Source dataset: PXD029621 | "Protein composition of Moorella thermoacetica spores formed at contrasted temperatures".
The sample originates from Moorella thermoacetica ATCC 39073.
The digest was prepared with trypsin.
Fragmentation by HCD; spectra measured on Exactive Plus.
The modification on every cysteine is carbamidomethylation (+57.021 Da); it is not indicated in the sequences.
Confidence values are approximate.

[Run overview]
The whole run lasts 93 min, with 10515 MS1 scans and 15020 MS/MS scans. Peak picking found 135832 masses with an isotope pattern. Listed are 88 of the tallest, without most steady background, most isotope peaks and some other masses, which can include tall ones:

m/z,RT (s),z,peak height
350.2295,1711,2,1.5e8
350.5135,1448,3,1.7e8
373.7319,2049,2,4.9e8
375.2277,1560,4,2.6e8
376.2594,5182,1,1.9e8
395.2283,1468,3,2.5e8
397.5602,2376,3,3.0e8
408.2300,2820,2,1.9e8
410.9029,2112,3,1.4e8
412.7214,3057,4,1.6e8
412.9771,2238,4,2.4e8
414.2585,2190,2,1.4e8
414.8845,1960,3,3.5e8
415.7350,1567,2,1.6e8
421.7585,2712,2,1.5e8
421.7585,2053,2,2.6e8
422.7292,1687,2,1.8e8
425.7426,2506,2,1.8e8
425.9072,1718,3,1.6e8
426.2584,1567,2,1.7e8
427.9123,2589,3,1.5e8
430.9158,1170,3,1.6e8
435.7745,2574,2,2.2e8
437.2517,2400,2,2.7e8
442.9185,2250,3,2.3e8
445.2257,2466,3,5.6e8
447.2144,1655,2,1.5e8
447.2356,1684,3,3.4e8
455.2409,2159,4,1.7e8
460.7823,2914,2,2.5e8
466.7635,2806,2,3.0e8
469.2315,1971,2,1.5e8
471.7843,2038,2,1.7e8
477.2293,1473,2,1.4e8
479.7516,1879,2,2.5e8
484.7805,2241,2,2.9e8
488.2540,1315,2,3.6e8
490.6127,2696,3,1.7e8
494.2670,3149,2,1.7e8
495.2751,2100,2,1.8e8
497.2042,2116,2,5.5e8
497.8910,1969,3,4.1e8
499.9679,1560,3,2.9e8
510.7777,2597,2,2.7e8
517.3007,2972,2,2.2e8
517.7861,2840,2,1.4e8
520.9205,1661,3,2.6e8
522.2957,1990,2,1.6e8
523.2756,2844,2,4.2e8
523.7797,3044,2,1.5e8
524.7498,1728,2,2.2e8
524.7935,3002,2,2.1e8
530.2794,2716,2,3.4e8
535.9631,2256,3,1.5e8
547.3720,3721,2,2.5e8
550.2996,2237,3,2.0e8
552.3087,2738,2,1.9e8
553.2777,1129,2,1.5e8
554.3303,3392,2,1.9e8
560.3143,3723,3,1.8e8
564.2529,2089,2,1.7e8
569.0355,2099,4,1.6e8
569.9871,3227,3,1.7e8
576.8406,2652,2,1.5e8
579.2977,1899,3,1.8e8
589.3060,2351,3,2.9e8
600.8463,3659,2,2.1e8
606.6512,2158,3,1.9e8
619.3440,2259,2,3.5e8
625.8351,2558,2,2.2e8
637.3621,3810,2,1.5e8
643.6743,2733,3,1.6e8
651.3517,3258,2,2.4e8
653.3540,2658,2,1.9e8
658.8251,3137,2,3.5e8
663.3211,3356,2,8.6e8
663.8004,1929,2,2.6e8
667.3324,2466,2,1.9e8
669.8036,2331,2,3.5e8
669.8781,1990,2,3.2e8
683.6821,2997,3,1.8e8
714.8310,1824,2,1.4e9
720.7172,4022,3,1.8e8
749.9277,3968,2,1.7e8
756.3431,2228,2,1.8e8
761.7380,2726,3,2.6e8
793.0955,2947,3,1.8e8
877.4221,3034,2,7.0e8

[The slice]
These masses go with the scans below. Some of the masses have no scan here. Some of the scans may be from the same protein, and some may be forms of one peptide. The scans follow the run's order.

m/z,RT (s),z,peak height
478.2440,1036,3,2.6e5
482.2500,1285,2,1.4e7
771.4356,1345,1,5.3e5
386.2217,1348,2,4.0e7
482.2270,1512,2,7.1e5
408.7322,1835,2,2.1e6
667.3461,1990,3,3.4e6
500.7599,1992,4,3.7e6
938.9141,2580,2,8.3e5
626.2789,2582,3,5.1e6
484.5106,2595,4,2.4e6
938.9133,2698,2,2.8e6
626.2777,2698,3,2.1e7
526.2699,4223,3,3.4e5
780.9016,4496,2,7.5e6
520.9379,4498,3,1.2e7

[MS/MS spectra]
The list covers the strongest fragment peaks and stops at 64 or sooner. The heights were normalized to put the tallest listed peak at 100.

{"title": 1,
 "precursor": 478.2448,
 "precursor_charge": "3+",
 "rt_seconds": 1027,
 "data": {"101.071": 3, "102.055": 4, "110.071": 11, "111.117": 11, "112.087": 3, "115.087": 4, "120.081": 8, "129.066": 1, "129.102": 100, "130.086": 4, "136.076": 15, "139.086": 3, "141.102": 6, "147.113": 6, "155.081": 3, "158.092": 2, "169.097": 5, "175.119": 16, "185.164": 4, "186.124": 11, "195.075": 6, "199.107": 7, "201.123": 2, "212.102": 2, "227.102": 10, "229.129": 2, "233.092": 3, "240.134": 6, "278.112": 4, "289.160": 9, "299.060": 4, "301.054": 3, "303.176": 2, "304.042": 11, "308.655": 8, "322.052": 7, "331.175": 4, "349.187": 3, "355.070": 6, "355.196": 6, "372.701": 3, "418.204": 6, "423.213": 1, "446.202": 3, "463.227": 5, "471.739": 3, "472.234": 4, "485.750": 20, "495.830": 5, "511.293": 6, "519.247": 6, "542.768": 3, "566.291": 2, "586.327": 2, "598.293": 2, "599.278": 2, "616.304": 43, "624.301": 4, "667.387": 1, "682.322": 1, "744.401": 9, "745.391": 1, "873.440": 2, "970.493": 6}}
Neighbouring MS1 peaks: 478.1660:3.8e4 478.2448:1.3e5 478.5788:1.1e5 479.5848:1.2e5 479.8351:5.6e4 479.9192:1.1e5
Peak assignments: {"175.119": "y1 +R", "289.160": "y2 +N", "418.204": "y3 +E", "519.247": "y4 +T", "616.304": "y5 +P", "308.655": "y5^2", "744.401": "y6 +K", "372.701": "y6^2", "873.440": "y7 +E", "970.493": "y8 +P", "485.750": "y8^2", "542.768": "y9^2 +N", "624.301": "y10^2 +Y", "186.124": "b2 +GK", "349.187": "b3 +Y", "463.227": "b4 +N", "158.092": "y1-NH3", "598.293": "y5-H2O", "599.278": "y5-NH3", "169.097": "b2-NH3", "331.175": "b3-H2O", "446.202": "b4-NH3", "472.234": "precursor-H2O^3", "199.107": "int. PT", "212.102": "int. NP", "227.102": "int. PE", "278.112": "int. YN", "355.196": "int. PEK", "102.055": "imm(E)", "112.087": "imm(R-NH3)", "136.076": "imm(Y)"}
Proposed sequence: GKYNPEKPTENR
Match probability: 0.99
Protein: Dissimilatory sulfite reductase beta subunit (Moth_1600, Q2RI33)

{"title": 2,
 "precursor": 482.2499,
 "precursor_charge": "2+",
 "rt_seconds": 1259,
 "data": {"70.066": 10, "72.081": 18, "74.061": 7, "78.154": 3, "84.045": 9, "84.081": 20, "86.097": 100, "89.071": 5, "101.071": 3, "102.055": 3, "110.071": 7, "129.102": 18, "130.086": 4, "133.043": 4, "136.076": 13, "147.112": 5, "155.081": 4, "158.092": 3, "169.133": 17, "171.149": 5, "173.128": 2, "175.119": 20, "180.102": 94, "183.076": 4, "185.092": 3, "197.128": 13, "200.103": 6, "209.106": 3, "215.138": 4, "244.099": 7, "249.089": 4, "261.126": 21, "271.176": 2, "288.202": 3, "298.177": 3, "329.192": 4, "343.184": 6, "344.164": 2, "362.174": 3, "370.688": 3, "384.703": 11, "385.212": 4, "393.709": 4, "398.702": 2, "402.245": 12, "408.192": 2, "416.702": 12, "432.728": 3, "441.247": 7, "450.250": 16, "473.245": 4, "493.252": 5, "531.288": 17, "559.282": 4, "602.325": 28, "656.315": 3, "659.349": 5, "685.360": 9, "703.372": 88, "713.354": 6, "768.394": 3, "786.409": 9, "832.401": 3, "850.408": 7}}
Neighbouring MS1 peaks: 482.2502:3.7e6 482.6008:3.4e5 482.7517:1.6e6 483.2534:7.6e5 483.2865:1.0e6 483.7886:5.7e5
Peak assignments: {"175.119": "y1 +R", "288.202": "y2 +I", "402.245": "y3 +N", "531.288": "y4 +E", "602.325": "y5 +A", "703.372": "y6 +T", "850.408": "y7 +M(+15.99)", "261.126": "b2 +LM(+15.99)", "362.174": "b3 +T", "158.092": "y1-NH3", "271.176": "y2-NH3", "685.360": "y6-H2O", "343.184": "y6-H2O^2", "786.409": "y7-CH4SO", "832.401": "y7-H2O", "416.702": "y7-H2O^2", "197.128": "b2-CH4SO", "298.177": "b3-CH4SO", "344.164": "b3-H2O", "450.250": "precursor-CH4SO^2", "473.245": "precursor-H2O^2", "249.089": "int. M(+15.99)T", "74.061": "imm(T)", "84.045": "imm(E-H2O)", "86.097": "imm(L/I)", "102.055": "imm(E)"}
Proposed sequence: LM(+15.99)TAENIR
Match probability: 0.99
Protein: Dissimilatory sulfite reductase beta subunit (Moth_1600, Q2RI33)

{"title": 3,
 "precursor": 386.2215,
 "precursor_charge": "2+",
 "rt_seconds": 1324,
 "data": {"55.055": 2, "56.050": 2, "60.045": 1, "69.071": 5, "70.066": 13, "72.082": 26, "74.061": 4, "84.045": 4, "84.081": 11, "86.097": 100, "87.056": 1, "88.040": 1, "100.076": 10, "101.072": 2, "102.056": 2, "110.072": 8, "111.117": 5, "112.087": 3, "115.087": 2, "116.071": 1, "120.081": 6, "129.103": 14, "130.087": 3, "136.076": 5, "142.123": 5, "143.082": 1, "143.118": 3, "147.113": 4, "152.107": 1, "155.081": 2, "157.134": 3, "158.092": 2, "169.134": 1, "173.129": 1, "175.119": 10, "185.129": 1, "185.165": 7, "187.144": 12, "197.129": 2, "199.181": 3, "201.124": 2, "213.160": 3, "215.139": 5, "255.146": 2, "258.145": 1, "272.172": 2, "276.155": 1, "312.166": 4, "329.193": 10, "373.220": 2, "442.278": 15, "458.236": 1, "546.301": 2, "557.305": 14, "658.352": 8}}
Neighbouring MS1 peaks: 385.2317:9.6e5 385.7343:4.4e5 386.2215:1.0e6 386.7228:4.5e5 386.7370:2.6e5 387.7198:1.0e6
Peak assignments: {"175.119": "y1 +R", "272.172": "y2 +P", "329.193": "y3 +G", "442.278": "y4 +I", "557.305": "y5 +D", "658.352": "y6 +T", "215.139": "b2 +IT", "158.092": "y1-NH3", "255.146": "y2-NH3", "312.166": "y3-NH3", "197.129": "b2-H2O", "187.144": "a2", "155.081": "int. GP", "70.066": "imm(P)", "74.061": "imm(T)", "86.097": "imm(L/I)", "88.040": "imm(D)", "112.087": "imm(R-NH3)"}
Proposed sequence: ITDIGPR
Match probability: 0.99
Protein: Dissimilatory sulfite reductase beta subunit (Moth_1600, Q2RI33)

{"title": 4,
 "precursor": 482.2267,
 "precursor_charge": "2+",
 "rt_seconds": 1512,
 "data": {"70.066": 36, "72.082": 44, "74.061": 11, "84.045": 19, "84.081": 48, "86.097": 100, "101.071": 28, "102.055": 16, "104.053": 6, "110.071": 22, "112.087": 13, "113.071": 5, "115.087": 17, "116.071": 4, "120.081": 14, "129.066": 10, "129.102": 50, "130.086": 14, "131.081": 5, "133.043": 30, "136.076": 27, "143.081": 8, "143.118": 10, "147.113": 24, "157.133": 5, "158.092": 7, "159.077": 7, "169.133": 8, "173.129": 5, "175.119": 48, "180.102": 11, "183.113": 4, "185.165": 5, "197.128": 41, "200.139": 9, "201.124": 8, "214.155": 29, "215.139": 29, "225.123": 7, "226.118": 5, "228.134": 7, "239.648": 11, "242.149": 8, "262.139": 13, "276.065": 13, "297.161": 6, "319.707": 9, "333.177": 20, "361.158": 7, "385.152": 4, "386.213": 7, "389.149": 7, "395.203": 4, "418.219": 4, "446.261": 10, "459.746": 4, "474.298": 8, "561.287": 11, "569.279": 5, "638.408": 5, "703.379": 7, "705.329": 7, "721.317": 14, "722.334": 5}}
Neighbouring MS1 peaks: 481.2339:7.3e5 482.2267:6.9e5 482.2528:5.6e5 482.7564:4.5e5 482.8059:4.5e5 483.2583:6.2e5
Peak assignments: {"147.113": "y1 +K", "262.139": "y2 +D", "333.177": "y3 +A", "446.261": "y4 +I", "561.287": "y5 +D", "721.317": "y6 +C", "129.102": "y1-H2O", "130.086": "y1-NH3", "225.123": "b2-H2O", "385.152": "b3-H2O", "102.055": "a1", "215.139": "a2", "389.149": "int. ICD", "84.045": "imm(E-H2O)", "84.081": "imm(K-NH3)", "86.097": "imm(L/I)", "133.043": "imm(C(cam))"}
Proposed sequence: EICDIADK
Match probability: 0.99
Protein: Dissimilatory sulfite reductase beta subunit (Moth_1600, Q2RI33)

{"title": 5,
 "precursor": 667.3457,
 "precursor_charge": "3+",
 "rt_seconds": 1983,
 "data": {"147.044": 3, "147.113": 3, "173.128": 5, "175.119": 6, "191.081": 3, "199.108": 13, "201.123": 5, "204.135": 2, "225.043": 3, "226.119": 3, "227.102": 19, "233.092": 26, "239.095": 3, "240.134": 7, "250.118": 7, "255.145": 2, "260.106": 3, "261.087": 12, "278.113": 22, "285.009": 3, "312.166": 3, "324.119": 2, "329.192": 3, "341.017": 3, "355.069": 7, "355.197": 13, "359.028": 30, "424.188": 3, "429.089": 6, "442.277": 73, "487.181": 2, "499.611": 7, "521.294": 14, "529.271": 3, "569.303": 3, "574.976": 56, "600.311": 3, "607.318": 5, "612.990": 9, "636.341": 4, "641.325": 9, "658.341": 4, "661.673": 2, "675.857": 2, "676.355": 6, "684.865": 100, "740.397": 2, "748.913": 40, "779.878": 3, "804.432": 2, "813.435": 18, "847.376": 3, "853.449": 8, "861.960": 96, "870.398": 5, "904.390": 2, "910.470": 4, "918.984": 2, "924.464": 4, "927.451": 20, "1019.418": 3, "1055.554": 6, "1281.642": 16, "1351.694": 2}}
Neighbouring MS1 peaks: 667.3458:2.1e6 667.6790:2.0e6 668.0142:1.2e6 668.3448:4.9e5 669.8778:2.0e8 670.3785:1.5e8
Relative to scan 3, this peptide measures about 1228.59 Da heavier. The peaks in common include that scan's y1, y3 and y4.
Peak assignments: {"175.119": "y1 +R", "329.192": "y3 +GP", "442.277": "y4 +I", "521.294": "y9^2", "636.341": "y11^2 +TE", "684.865": "y12^2 +P", "748.913": "y13^2 +K", "813.435": "y14^2 +E", "861.960": "y15^2 +P", "574.976": "y15^3", "918.984": "y16^2 +N", "612.990": "y16^3", "278.113": "b2 +YN", "779.878": "b13^2", "255.145": "y2-NH3", "312.166": "y3-NH3", "641.325": "y6-NH3", "1351.694": "y12-NH3", "675.857": "y12-H2O^2", "676.355": "y12-NH3^2", "740.397": "y13-NH3^2", "804.432": "y14-H2O^2", "853.449": "y15-NH3^2", "910.470": "y16-NH3^2", "260.106": "b2-H2O", "261.087": "b2-NH3", "487.181": "b4-NH3", "250.118": "a2", "661.673": "precursor-NH3^3", "199.108": "int. PT", "227.102": "int. PE", "355.197": "int. PEK"}
Proposed sequence: YNPEKPTENRITDIGPR
Match probability: 0.99
Protein: Dissimilatory sulfite reductase beta subunit (Moth_1600, Q2RI33)

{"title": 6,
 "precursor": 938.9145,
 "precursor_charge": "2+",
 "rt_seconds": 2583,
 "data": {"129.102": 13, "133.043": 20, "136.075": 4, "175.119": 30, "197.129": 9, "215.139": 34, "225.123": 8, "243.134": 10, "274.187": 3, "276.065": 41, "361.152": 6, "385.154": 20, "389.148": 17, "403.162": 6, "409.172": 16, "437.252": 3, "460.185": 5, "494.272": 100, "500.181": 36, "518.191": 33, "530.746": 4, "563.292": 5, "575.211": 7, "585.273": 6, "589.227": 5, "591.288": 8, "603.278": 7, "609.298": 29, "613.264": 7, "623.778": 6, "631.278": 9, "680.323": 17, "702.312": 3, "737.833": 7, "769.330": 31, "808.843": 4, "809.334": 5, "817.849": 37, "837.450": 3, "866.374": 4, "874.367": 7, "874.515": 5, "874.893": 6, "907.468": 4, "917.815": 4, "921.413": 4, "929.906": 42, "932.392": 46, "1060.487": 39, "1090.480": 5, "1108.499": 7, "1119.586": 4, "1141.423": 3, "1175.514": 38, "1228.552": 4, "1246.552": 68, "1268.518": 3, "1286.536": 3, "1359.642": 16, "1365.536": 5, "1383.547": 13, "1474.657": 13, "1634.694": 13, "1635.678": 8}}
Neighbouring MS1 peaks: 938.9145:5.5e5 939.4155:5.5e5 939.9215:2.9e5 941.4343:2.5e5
Compared with scan 4, this peptide measures about 913.38 Da heavier. Moved by the same mass: scan 4's y1 to 1060.487 (y8 here), y2 to 1175.514 (y9 here), y3 to 1246.552 (y10 here), y4 to 1359.642 (y11 here), y5 to 1474.657 (y12 here).
Peak assignments: {"175.119": "y1 +R", "274.187": "y2 +V", "437.252": "y3 +Y", "494.272": "y4 +G", "609.298": "y5 +D", "769.330": "y6 +C", "932.392": "y7 +Y", "1060.487": "y8 +K", "530.746": "y8^2", "1175.514": "y9 +D", "1246.552": "y10 +A", "623.778": "y10^2", "1359.642": "y11 +I", "680.323": "y11^2", "1474.657": "y12 +D", "737.833": "y12^2", "1634.694": "y13 +C", "817.849": "y13^2", "243.134": "b2 +EI", "403.162": "b3 +C", "518.191": "b4 +D", "631.278": "b5 +I", "702.312": "b6 +A", "1108.499": "b9 +DKY", "1268.518": "b10 +C", "1383.547": "b11 +D", "591.288": "y5-H2O", "1228.552": "y10-H2O", "808.843": "y13-H2O^2", "809.334": "y13-NH3^2", "225.123": "b2-H2O", "385.154": "b3-H2O", "500.181": "b4-H2O", "613.264": "b5-H2O", "1090.480": "b9-H2O", "1365.536": "b11-H2O", "215.139": "a2", "603.278": "a5", "929.906": "precursor-H2O^2", "276.065": "int. CD", "389.148": "int. ICD", "460.185": "int. CDIA", "133.043": "imm(C(cam))", "136.075": "imm(Y)"}
Proposed sequence: EICDIADKYCDGYVR
Match probability: 0.99
Protein: Dissimilatory sulfite reductase beta subunit (Moth_1600, Q2RI33)

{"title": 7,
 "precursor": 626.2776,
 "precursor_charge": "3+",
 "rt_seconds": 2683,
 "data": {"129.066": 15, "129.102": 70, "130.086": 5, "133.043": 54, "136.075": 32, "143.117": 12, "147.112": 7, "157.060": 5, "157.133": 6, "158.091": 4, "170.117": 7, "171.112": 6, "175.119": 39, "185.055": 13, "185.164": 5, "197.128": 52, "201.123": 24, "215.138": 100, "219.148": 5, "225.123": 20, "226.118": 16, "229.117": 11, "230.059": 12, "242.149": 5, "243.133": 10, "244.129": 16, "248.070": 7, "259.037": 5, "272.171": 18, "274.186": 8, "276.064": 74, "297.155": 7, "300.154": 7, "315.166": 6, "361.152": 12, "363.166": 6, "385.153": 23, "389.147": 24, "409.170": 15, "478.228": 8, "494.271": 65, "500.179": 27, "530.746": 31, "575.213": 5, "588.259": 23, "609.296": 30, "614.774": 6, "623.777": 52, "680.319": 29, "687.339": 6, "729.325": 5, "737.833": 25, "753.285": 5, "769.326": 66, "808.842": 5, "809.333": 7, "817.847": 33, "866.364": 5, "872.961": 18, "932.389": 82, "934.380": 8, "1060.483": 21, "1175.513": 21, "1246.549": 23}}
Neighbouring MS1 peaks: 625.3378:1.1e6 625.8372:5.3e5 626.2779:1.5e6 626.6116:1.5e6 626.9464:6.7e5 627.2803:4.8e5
The same neutral mass as scan 6, at another charge, but 2 min later. Shared peaks include scan 6's y8, y8^2, y9, y10, y10^2, y11^2, y12^2 and y13^2.
Peak assignments: {"175.119": "y1 +R", "274.186": "y2 +V", "494.271": "y4 +GY", "609.296": "y5 +D", "769.326": "y6 +C", "932.389": "y7 +Y", "1060.483": "y8 +K", "530.746": "y8^2", "1175.513": "y9 +D", "588.259": "y9^2", "1246.549": "y10 +A", "623.777": "y10^2", "680.319": "y11^2 +I", "737.833": "y12^2 +D", "817.847": "y13^2 +C", "243.133": "b2 +EI", "158.091": "y1-NH3", "614.774": "y10-H2O^2", "729.325": "y12-NH3^2", "808.842": "y13-H2O^2", "809.333": "y13-NH3^2", "225.123": "b2-H2O", "385.153": "b3-H2O", "500.179": "b4-H2O", "215.138": "a2", "201.123": "int. DI-CO", "229.117": "int. DI", "244.129": "int. DK", "248.070": "int. CD-CO", "276.064": "int. CD", "300.154": "int. DIA", "315.166": "int. ADK", "389.147": "int. ICD", "478.228": "int. ADKY", "133.043": "imm(C(cam))", "136.075": "imm(Y)"}
Proposed sequence: EICDIADKYCDGYVR
Match probability: 0.99
Protein: Dissimilatory sulfite reductase beta subunit (Moth_1600, Q2RI33)

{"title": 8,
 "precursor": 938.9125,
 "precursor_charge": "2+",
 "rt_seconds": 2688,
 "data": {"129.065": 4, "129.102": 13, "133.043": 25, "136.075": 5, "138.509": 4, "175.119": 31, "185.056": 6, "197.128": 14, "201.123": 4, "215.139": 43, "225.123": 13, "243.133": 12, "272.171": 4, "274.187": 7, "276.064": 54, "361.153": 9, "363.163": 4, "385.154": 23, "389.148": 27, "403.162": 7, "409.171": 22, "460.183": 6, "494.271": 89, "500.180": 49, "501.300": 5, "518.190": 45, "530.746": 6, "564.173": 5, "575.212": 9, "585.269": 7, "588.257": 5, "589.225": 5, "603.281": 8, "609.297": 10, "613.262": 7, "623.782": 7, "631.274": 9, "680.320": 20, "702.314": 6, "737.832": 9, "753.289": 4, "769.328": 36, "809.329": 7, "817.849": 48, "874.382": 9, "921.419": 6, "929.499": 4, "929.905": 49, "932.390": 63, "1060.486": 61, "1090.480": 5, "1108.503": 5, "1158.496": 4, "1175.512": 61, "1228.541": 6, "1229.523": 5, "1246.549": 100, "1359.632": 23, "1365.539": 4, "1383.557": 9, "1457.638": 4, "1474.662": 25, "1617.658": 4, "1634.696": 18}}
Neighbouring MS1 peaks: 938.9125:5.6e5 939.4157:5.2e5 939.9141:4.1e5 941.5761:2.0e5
Same neutral mass as scan 7, at another charge and at about the same time. Recurring here: scan 7's y8^2, y9, y9^2, y10, y10^2, y11^2, y12^2 and y13^2.
Peak assignments: {"175.119": "y1 +R", "274.187": "y2 +V", "494.271": "y4 +GY", "609.297": "y5 +D", "769.328": "y6 +C", "932.390": "y7 +Y", "1060.486": "y8 +K", "530.746": "y8^2", "1175.512": "y9 +D", "588.257": "y9^2", "1246.549": "y10 +A", "623.782": "y10^2", "1359.632": "y11 +I", "680.320": "y11^2", "1474.662": "y12 +D", "737.832": "y12^2", "1634.696": "y13 +C", "817.849": "y13^2", "874.382": "y14^2 +I", "243.133": "b2 +EI", "403.162": "b3 +C", "518.190": "b4 +D", "631.274": "b5 +I", "702.314": "b6 +A", "1108.503": "b9 +DKY", "1383.557": "b11 +CD", "1158.496": "y9-NH3", "1228.541": "y10-H2O", "1229.523": "y10-NH3", "1457.638": "y12-NH3", "1617.658": "y13-NH3", "809.329": "y13-NH3^2", "225.123": "b2-H2O", "385.154": "b3-H2O", "500.180": "b4-H2O", "613.262": "b5-H2O", "1090.480": "b9-H2O", "1365.539": "b11-H2O", "215.139": "a2", "603.281": "a5", "929.905": "precursor-H2O^2", "276.064": "int. CD", "389.148": "int. ICD", "460.183": "int. CDIA", "133.043": "imm(C(cam))", "136.075": "imm(Y)"}
Proposed sequence: EICDIADKYCDGYVR
Match probability: 0.99
Protein: Dissimilatory sulfite reductase beta subunit (Moth_1600, Q2RI33)

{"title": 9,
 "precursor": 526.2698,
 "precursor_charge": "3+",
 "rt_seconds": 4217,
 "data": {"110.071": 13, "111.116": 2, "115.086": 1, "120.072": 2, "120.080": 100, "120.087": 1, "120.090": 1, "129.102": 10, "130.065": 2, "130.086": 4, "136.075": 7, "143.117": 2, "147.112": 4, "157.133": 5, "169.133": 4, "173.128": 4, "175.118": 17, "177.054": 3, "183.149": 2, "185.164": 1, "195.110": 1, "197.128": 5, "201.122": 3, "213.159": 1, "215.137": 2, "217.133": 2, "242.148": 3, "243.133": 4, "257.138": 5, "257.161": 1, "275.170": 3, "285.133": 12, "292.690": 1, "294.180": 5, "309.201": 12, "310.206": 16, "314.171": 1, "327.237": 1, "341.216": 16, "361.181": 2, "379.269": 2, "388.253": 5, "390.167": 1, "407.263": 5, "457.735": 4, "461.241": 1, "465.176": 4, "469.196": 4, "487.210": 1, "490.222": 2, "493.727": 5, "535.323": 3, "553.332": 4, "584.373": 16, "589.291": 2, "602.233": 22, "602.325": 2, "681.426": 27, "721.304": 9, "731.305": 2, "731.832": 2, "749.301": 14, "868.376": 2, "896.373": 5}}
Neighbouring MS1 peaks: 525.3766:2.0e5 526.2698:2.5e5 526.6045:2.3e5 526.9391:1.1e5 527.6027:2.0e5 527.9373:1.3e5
Peak assignments: {"147.112": "y1 +K", "275.170": "y2 +Q", "388.253": "y3 +I", "584.373": "y5 +PV", "292.690": "y5^2", "681.426": "y6 +P", "341.216": "y6^2", "285.133": "b2 +HF", "487.210": "b3 +W(+15.99)", "602.233": "b4 +D", "749.301": "b5 +F", "896.373": "b6 +F", "129.102": "y1-H2O", "130.086": "y1-NH3", "257.161": "y2-H2O", "469.196": "b3-H2O", "257.138": "a2", "721.304": "a5", "868.376": "a6", "169.133": "int. PV-CO", "185.164": "int. VI-CO", "195.110": "int. PP", "197.128": "int. PV", "213.159": "int. VI", "242.148": "int. IQ", "294.180": "int. PPV", "407.263": "int. PPVI", "465.176": "int. FW(+15.99)D", "535.323": "int. PPVIQ", "110.071": "imm(H)", "120.080": "imm(F)"}
Proposed sequence: HFW(+15.99)DFFPPVIQK
Match probability: 0.75
Other contenders: none of these [0.25]
Protein: Dissimilatory sulfite reductase beta subunit (Moth_1600, Q2RI33), if the peptide is right

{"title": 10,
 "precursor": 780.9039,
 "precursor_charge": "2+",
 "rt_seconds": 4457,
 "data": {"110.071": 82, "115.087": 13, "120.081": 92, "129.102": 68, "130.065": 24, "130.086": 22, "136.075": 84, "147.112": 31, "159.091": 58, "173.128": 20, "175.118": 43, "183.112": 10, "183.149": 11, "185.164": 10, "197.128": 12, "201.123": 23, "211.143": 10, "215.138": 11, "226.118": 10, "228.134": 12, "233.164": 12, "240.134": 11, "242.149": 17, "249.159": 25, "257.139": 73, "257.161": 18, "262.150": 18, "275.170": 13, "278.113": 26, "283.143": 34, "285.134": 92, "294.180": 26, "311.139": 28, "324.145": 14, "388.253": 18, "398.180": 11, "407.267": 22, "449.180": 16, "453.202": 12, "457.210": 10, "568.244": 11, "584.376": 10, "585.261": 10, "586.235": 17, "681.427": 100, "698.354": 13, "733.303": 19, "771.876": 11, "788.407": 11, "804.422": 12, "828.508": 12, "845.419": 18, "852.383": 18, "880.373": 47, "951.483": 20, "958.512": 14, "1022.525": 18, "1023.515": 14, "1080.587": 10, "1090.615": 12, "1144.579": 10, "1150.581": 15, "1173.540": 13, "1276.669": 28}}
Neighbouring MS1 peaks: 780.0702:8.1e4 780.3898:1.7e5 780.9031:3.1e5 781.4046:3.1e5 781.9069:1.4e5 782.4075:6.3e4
Peak assignments: {"147.112": "y1 +K", "275.170": "y2 +Q", "388.253": "y3 +I", "584.376": "y5 +PV", "681.427": "y6 +P", "1276.669": "y10", "285.134": "b2 +HF", "586.235": "b4 +WD", "733.303": "b5 +F", "880.373": "b6 +F", "1173.540": "b9 +PPV", "129.102": "y1-H2O", "130.086": "y1-NH3", "257.161": "y2-H2O", "453.202": "b3-H2O", "257.139": "a2", "852.383": "a6", "197.128": "int. PV", "242.149": "int. IQ", "294.180": "int. PPV", "449.180": "int. FWD", "110.071": "imm(H)", "120.081": "imm(F)", "159.091": "imm(W)"}
Proposed sequence: HFWDFFPPVIQK
Match probability: 0.99
Protein: Dissimilatory sulfite reductase beta subunit (Moth_1600, Q2RI33)

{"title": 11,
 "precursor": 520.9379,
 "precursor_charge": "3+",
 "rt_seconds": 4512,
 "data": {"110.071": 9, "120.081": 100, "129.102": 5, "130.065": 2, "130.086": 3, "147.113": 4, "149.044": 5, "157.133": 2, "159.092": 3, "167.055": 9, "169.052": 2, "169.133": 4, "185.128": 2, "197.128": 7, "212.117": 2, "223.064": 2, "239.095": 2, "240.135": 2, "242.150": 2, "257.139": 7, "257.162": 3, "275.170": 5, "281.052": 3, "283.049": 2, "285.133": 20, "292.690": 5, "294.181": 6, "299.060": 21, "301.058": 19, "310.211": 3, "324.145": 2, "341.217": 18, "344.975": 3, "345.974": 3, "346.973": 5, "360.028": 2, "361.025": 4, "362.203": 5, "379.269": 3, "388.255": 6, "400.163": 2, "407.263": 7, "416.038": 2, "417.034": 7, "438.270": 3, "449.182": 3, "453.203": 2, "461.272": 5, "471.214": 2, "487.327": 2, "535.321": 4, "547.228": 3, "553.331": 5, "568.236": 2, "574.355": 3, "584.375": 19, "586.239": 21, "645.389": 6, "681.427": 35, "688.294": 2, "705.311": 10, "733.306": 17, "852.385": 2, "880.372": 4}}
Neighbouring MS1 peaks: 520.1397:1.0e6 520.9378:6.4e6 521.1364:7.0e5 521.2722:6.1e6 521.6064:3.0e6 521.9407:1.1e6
The same neutral mass as scan 10, in a different charge state. Recurring here: that scan's b4, b5, b6, y1, y2, y3, y5 and y6.
Peak assignments: {"147.113": "y1 +K", "275.170": "y2 +Q", "388.255": "y3 +I", "487.327": "y4 +V", "584.375": "y5 +P", "292.690": "y5^2", "681.427": "y6 +P", "341.217": "y6^2", "285.133": "b2 +HF", "471.214": "b3 +W", "586.239": "b4 +D", "733.306": "b5 +F", "880.372": "b6 +F", "129.102": "y1-H2O", "130.086": "y1-NH3", "257.162": "y2-H2O", "453.203": "b3-H2O", "257.139": "a2", "705.311": "a5", "852.385": "a6", "169.133": "int. PV-CO", "197.128": "int. PV", "242.150": "int. IQ", "294.181": "int. PPV", "310.211": "int. PVI", "407.263": "int. PPVI", "438.270": "int. PVIQ", "449.182": "int. FWD", "535.321": "int. PPVIQ", "110.071": "imm(H)", "120.081": "imm(F)", "159.092": "imm(W)"}
Proposed sequence: HFWDFFPPVIQK
Match probability: 0.99
Protein: Dissimilatory sulfite reductase beta subunit (Moth_1600, Q2RI33)

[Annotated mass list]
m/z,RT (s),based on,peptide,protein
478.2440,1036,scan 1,GKYNPEKPTENR,Dissimilatory sulfite reductase beta subunit (Q2RI33)
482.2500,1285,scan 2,LM(+15.99)TAENIR,Dissimilatory sulfite reductase beta subunit (Q2RI33)
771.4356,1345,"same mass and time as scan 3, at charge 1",ITDIGPR,Dissimilatory sulfite reductase beta subunit (Q2RI33)
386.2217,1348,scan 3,ITDIGPR,Dissimilatory sulfite reductase beta subunit (Q2RI33)
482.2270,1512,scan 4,EICDIADK,Dissimilatory sulfite reductase beta subunit (Q2RI33)
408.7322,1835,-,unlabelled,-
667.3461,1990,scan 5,YNPEKPTENRITDIGPR,Dissimilatory sulfite reductase beta subunit (Q2RI33)
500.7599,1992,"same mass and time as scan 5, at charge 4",YNPEKPTENRITDIGPR,Dissimilatory sulfite reductase beta subunit (Q2RI33)
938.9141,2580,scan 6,EICDIADKYCDGYVR,Dissimilatory sulfite reductase beta subunit (Q2RI33)
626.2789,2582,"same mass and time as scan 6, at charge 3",EICDIADKYCDGYVR,Dissimilatory sulfite reductase beta subunit (Q2RI33)
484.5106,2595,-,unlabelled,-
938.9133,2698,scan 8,EICDIADKYCDGYVR,Dissimilatory sulfite reductase beta subunit (Q2RI33)
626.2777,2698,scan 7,EICDIADKYCDGYVR,Dissimilatory sulfite reductase beta subunit (Q2RI33)
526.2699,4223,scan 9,HFW(+15.99)DFFPPVIQK (uncertain),"Dissimilatory sulfite reductase beta subunit (Q2RI33), if the peptide is right"
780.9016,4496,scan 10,HFWDFFPPVIQK,Dissimilatory sulfite reductase beta subunit (Q2RI33)
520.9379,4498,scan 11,HFWDFFPPVIQK,Dissimilatory sulfite reductase beta subunit (Q2RI33)

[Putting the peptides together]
- Scans 1, 2, 3, 4, 5, 6, 7, 8, 10 and 11: 7 peptides of Dissimilatory sulfite reductase beta subunit (Moth_1600, Q2RI33). These scans cover residues 9-39 and 75-97 of its 395 residues. Scan 9 may belong here too.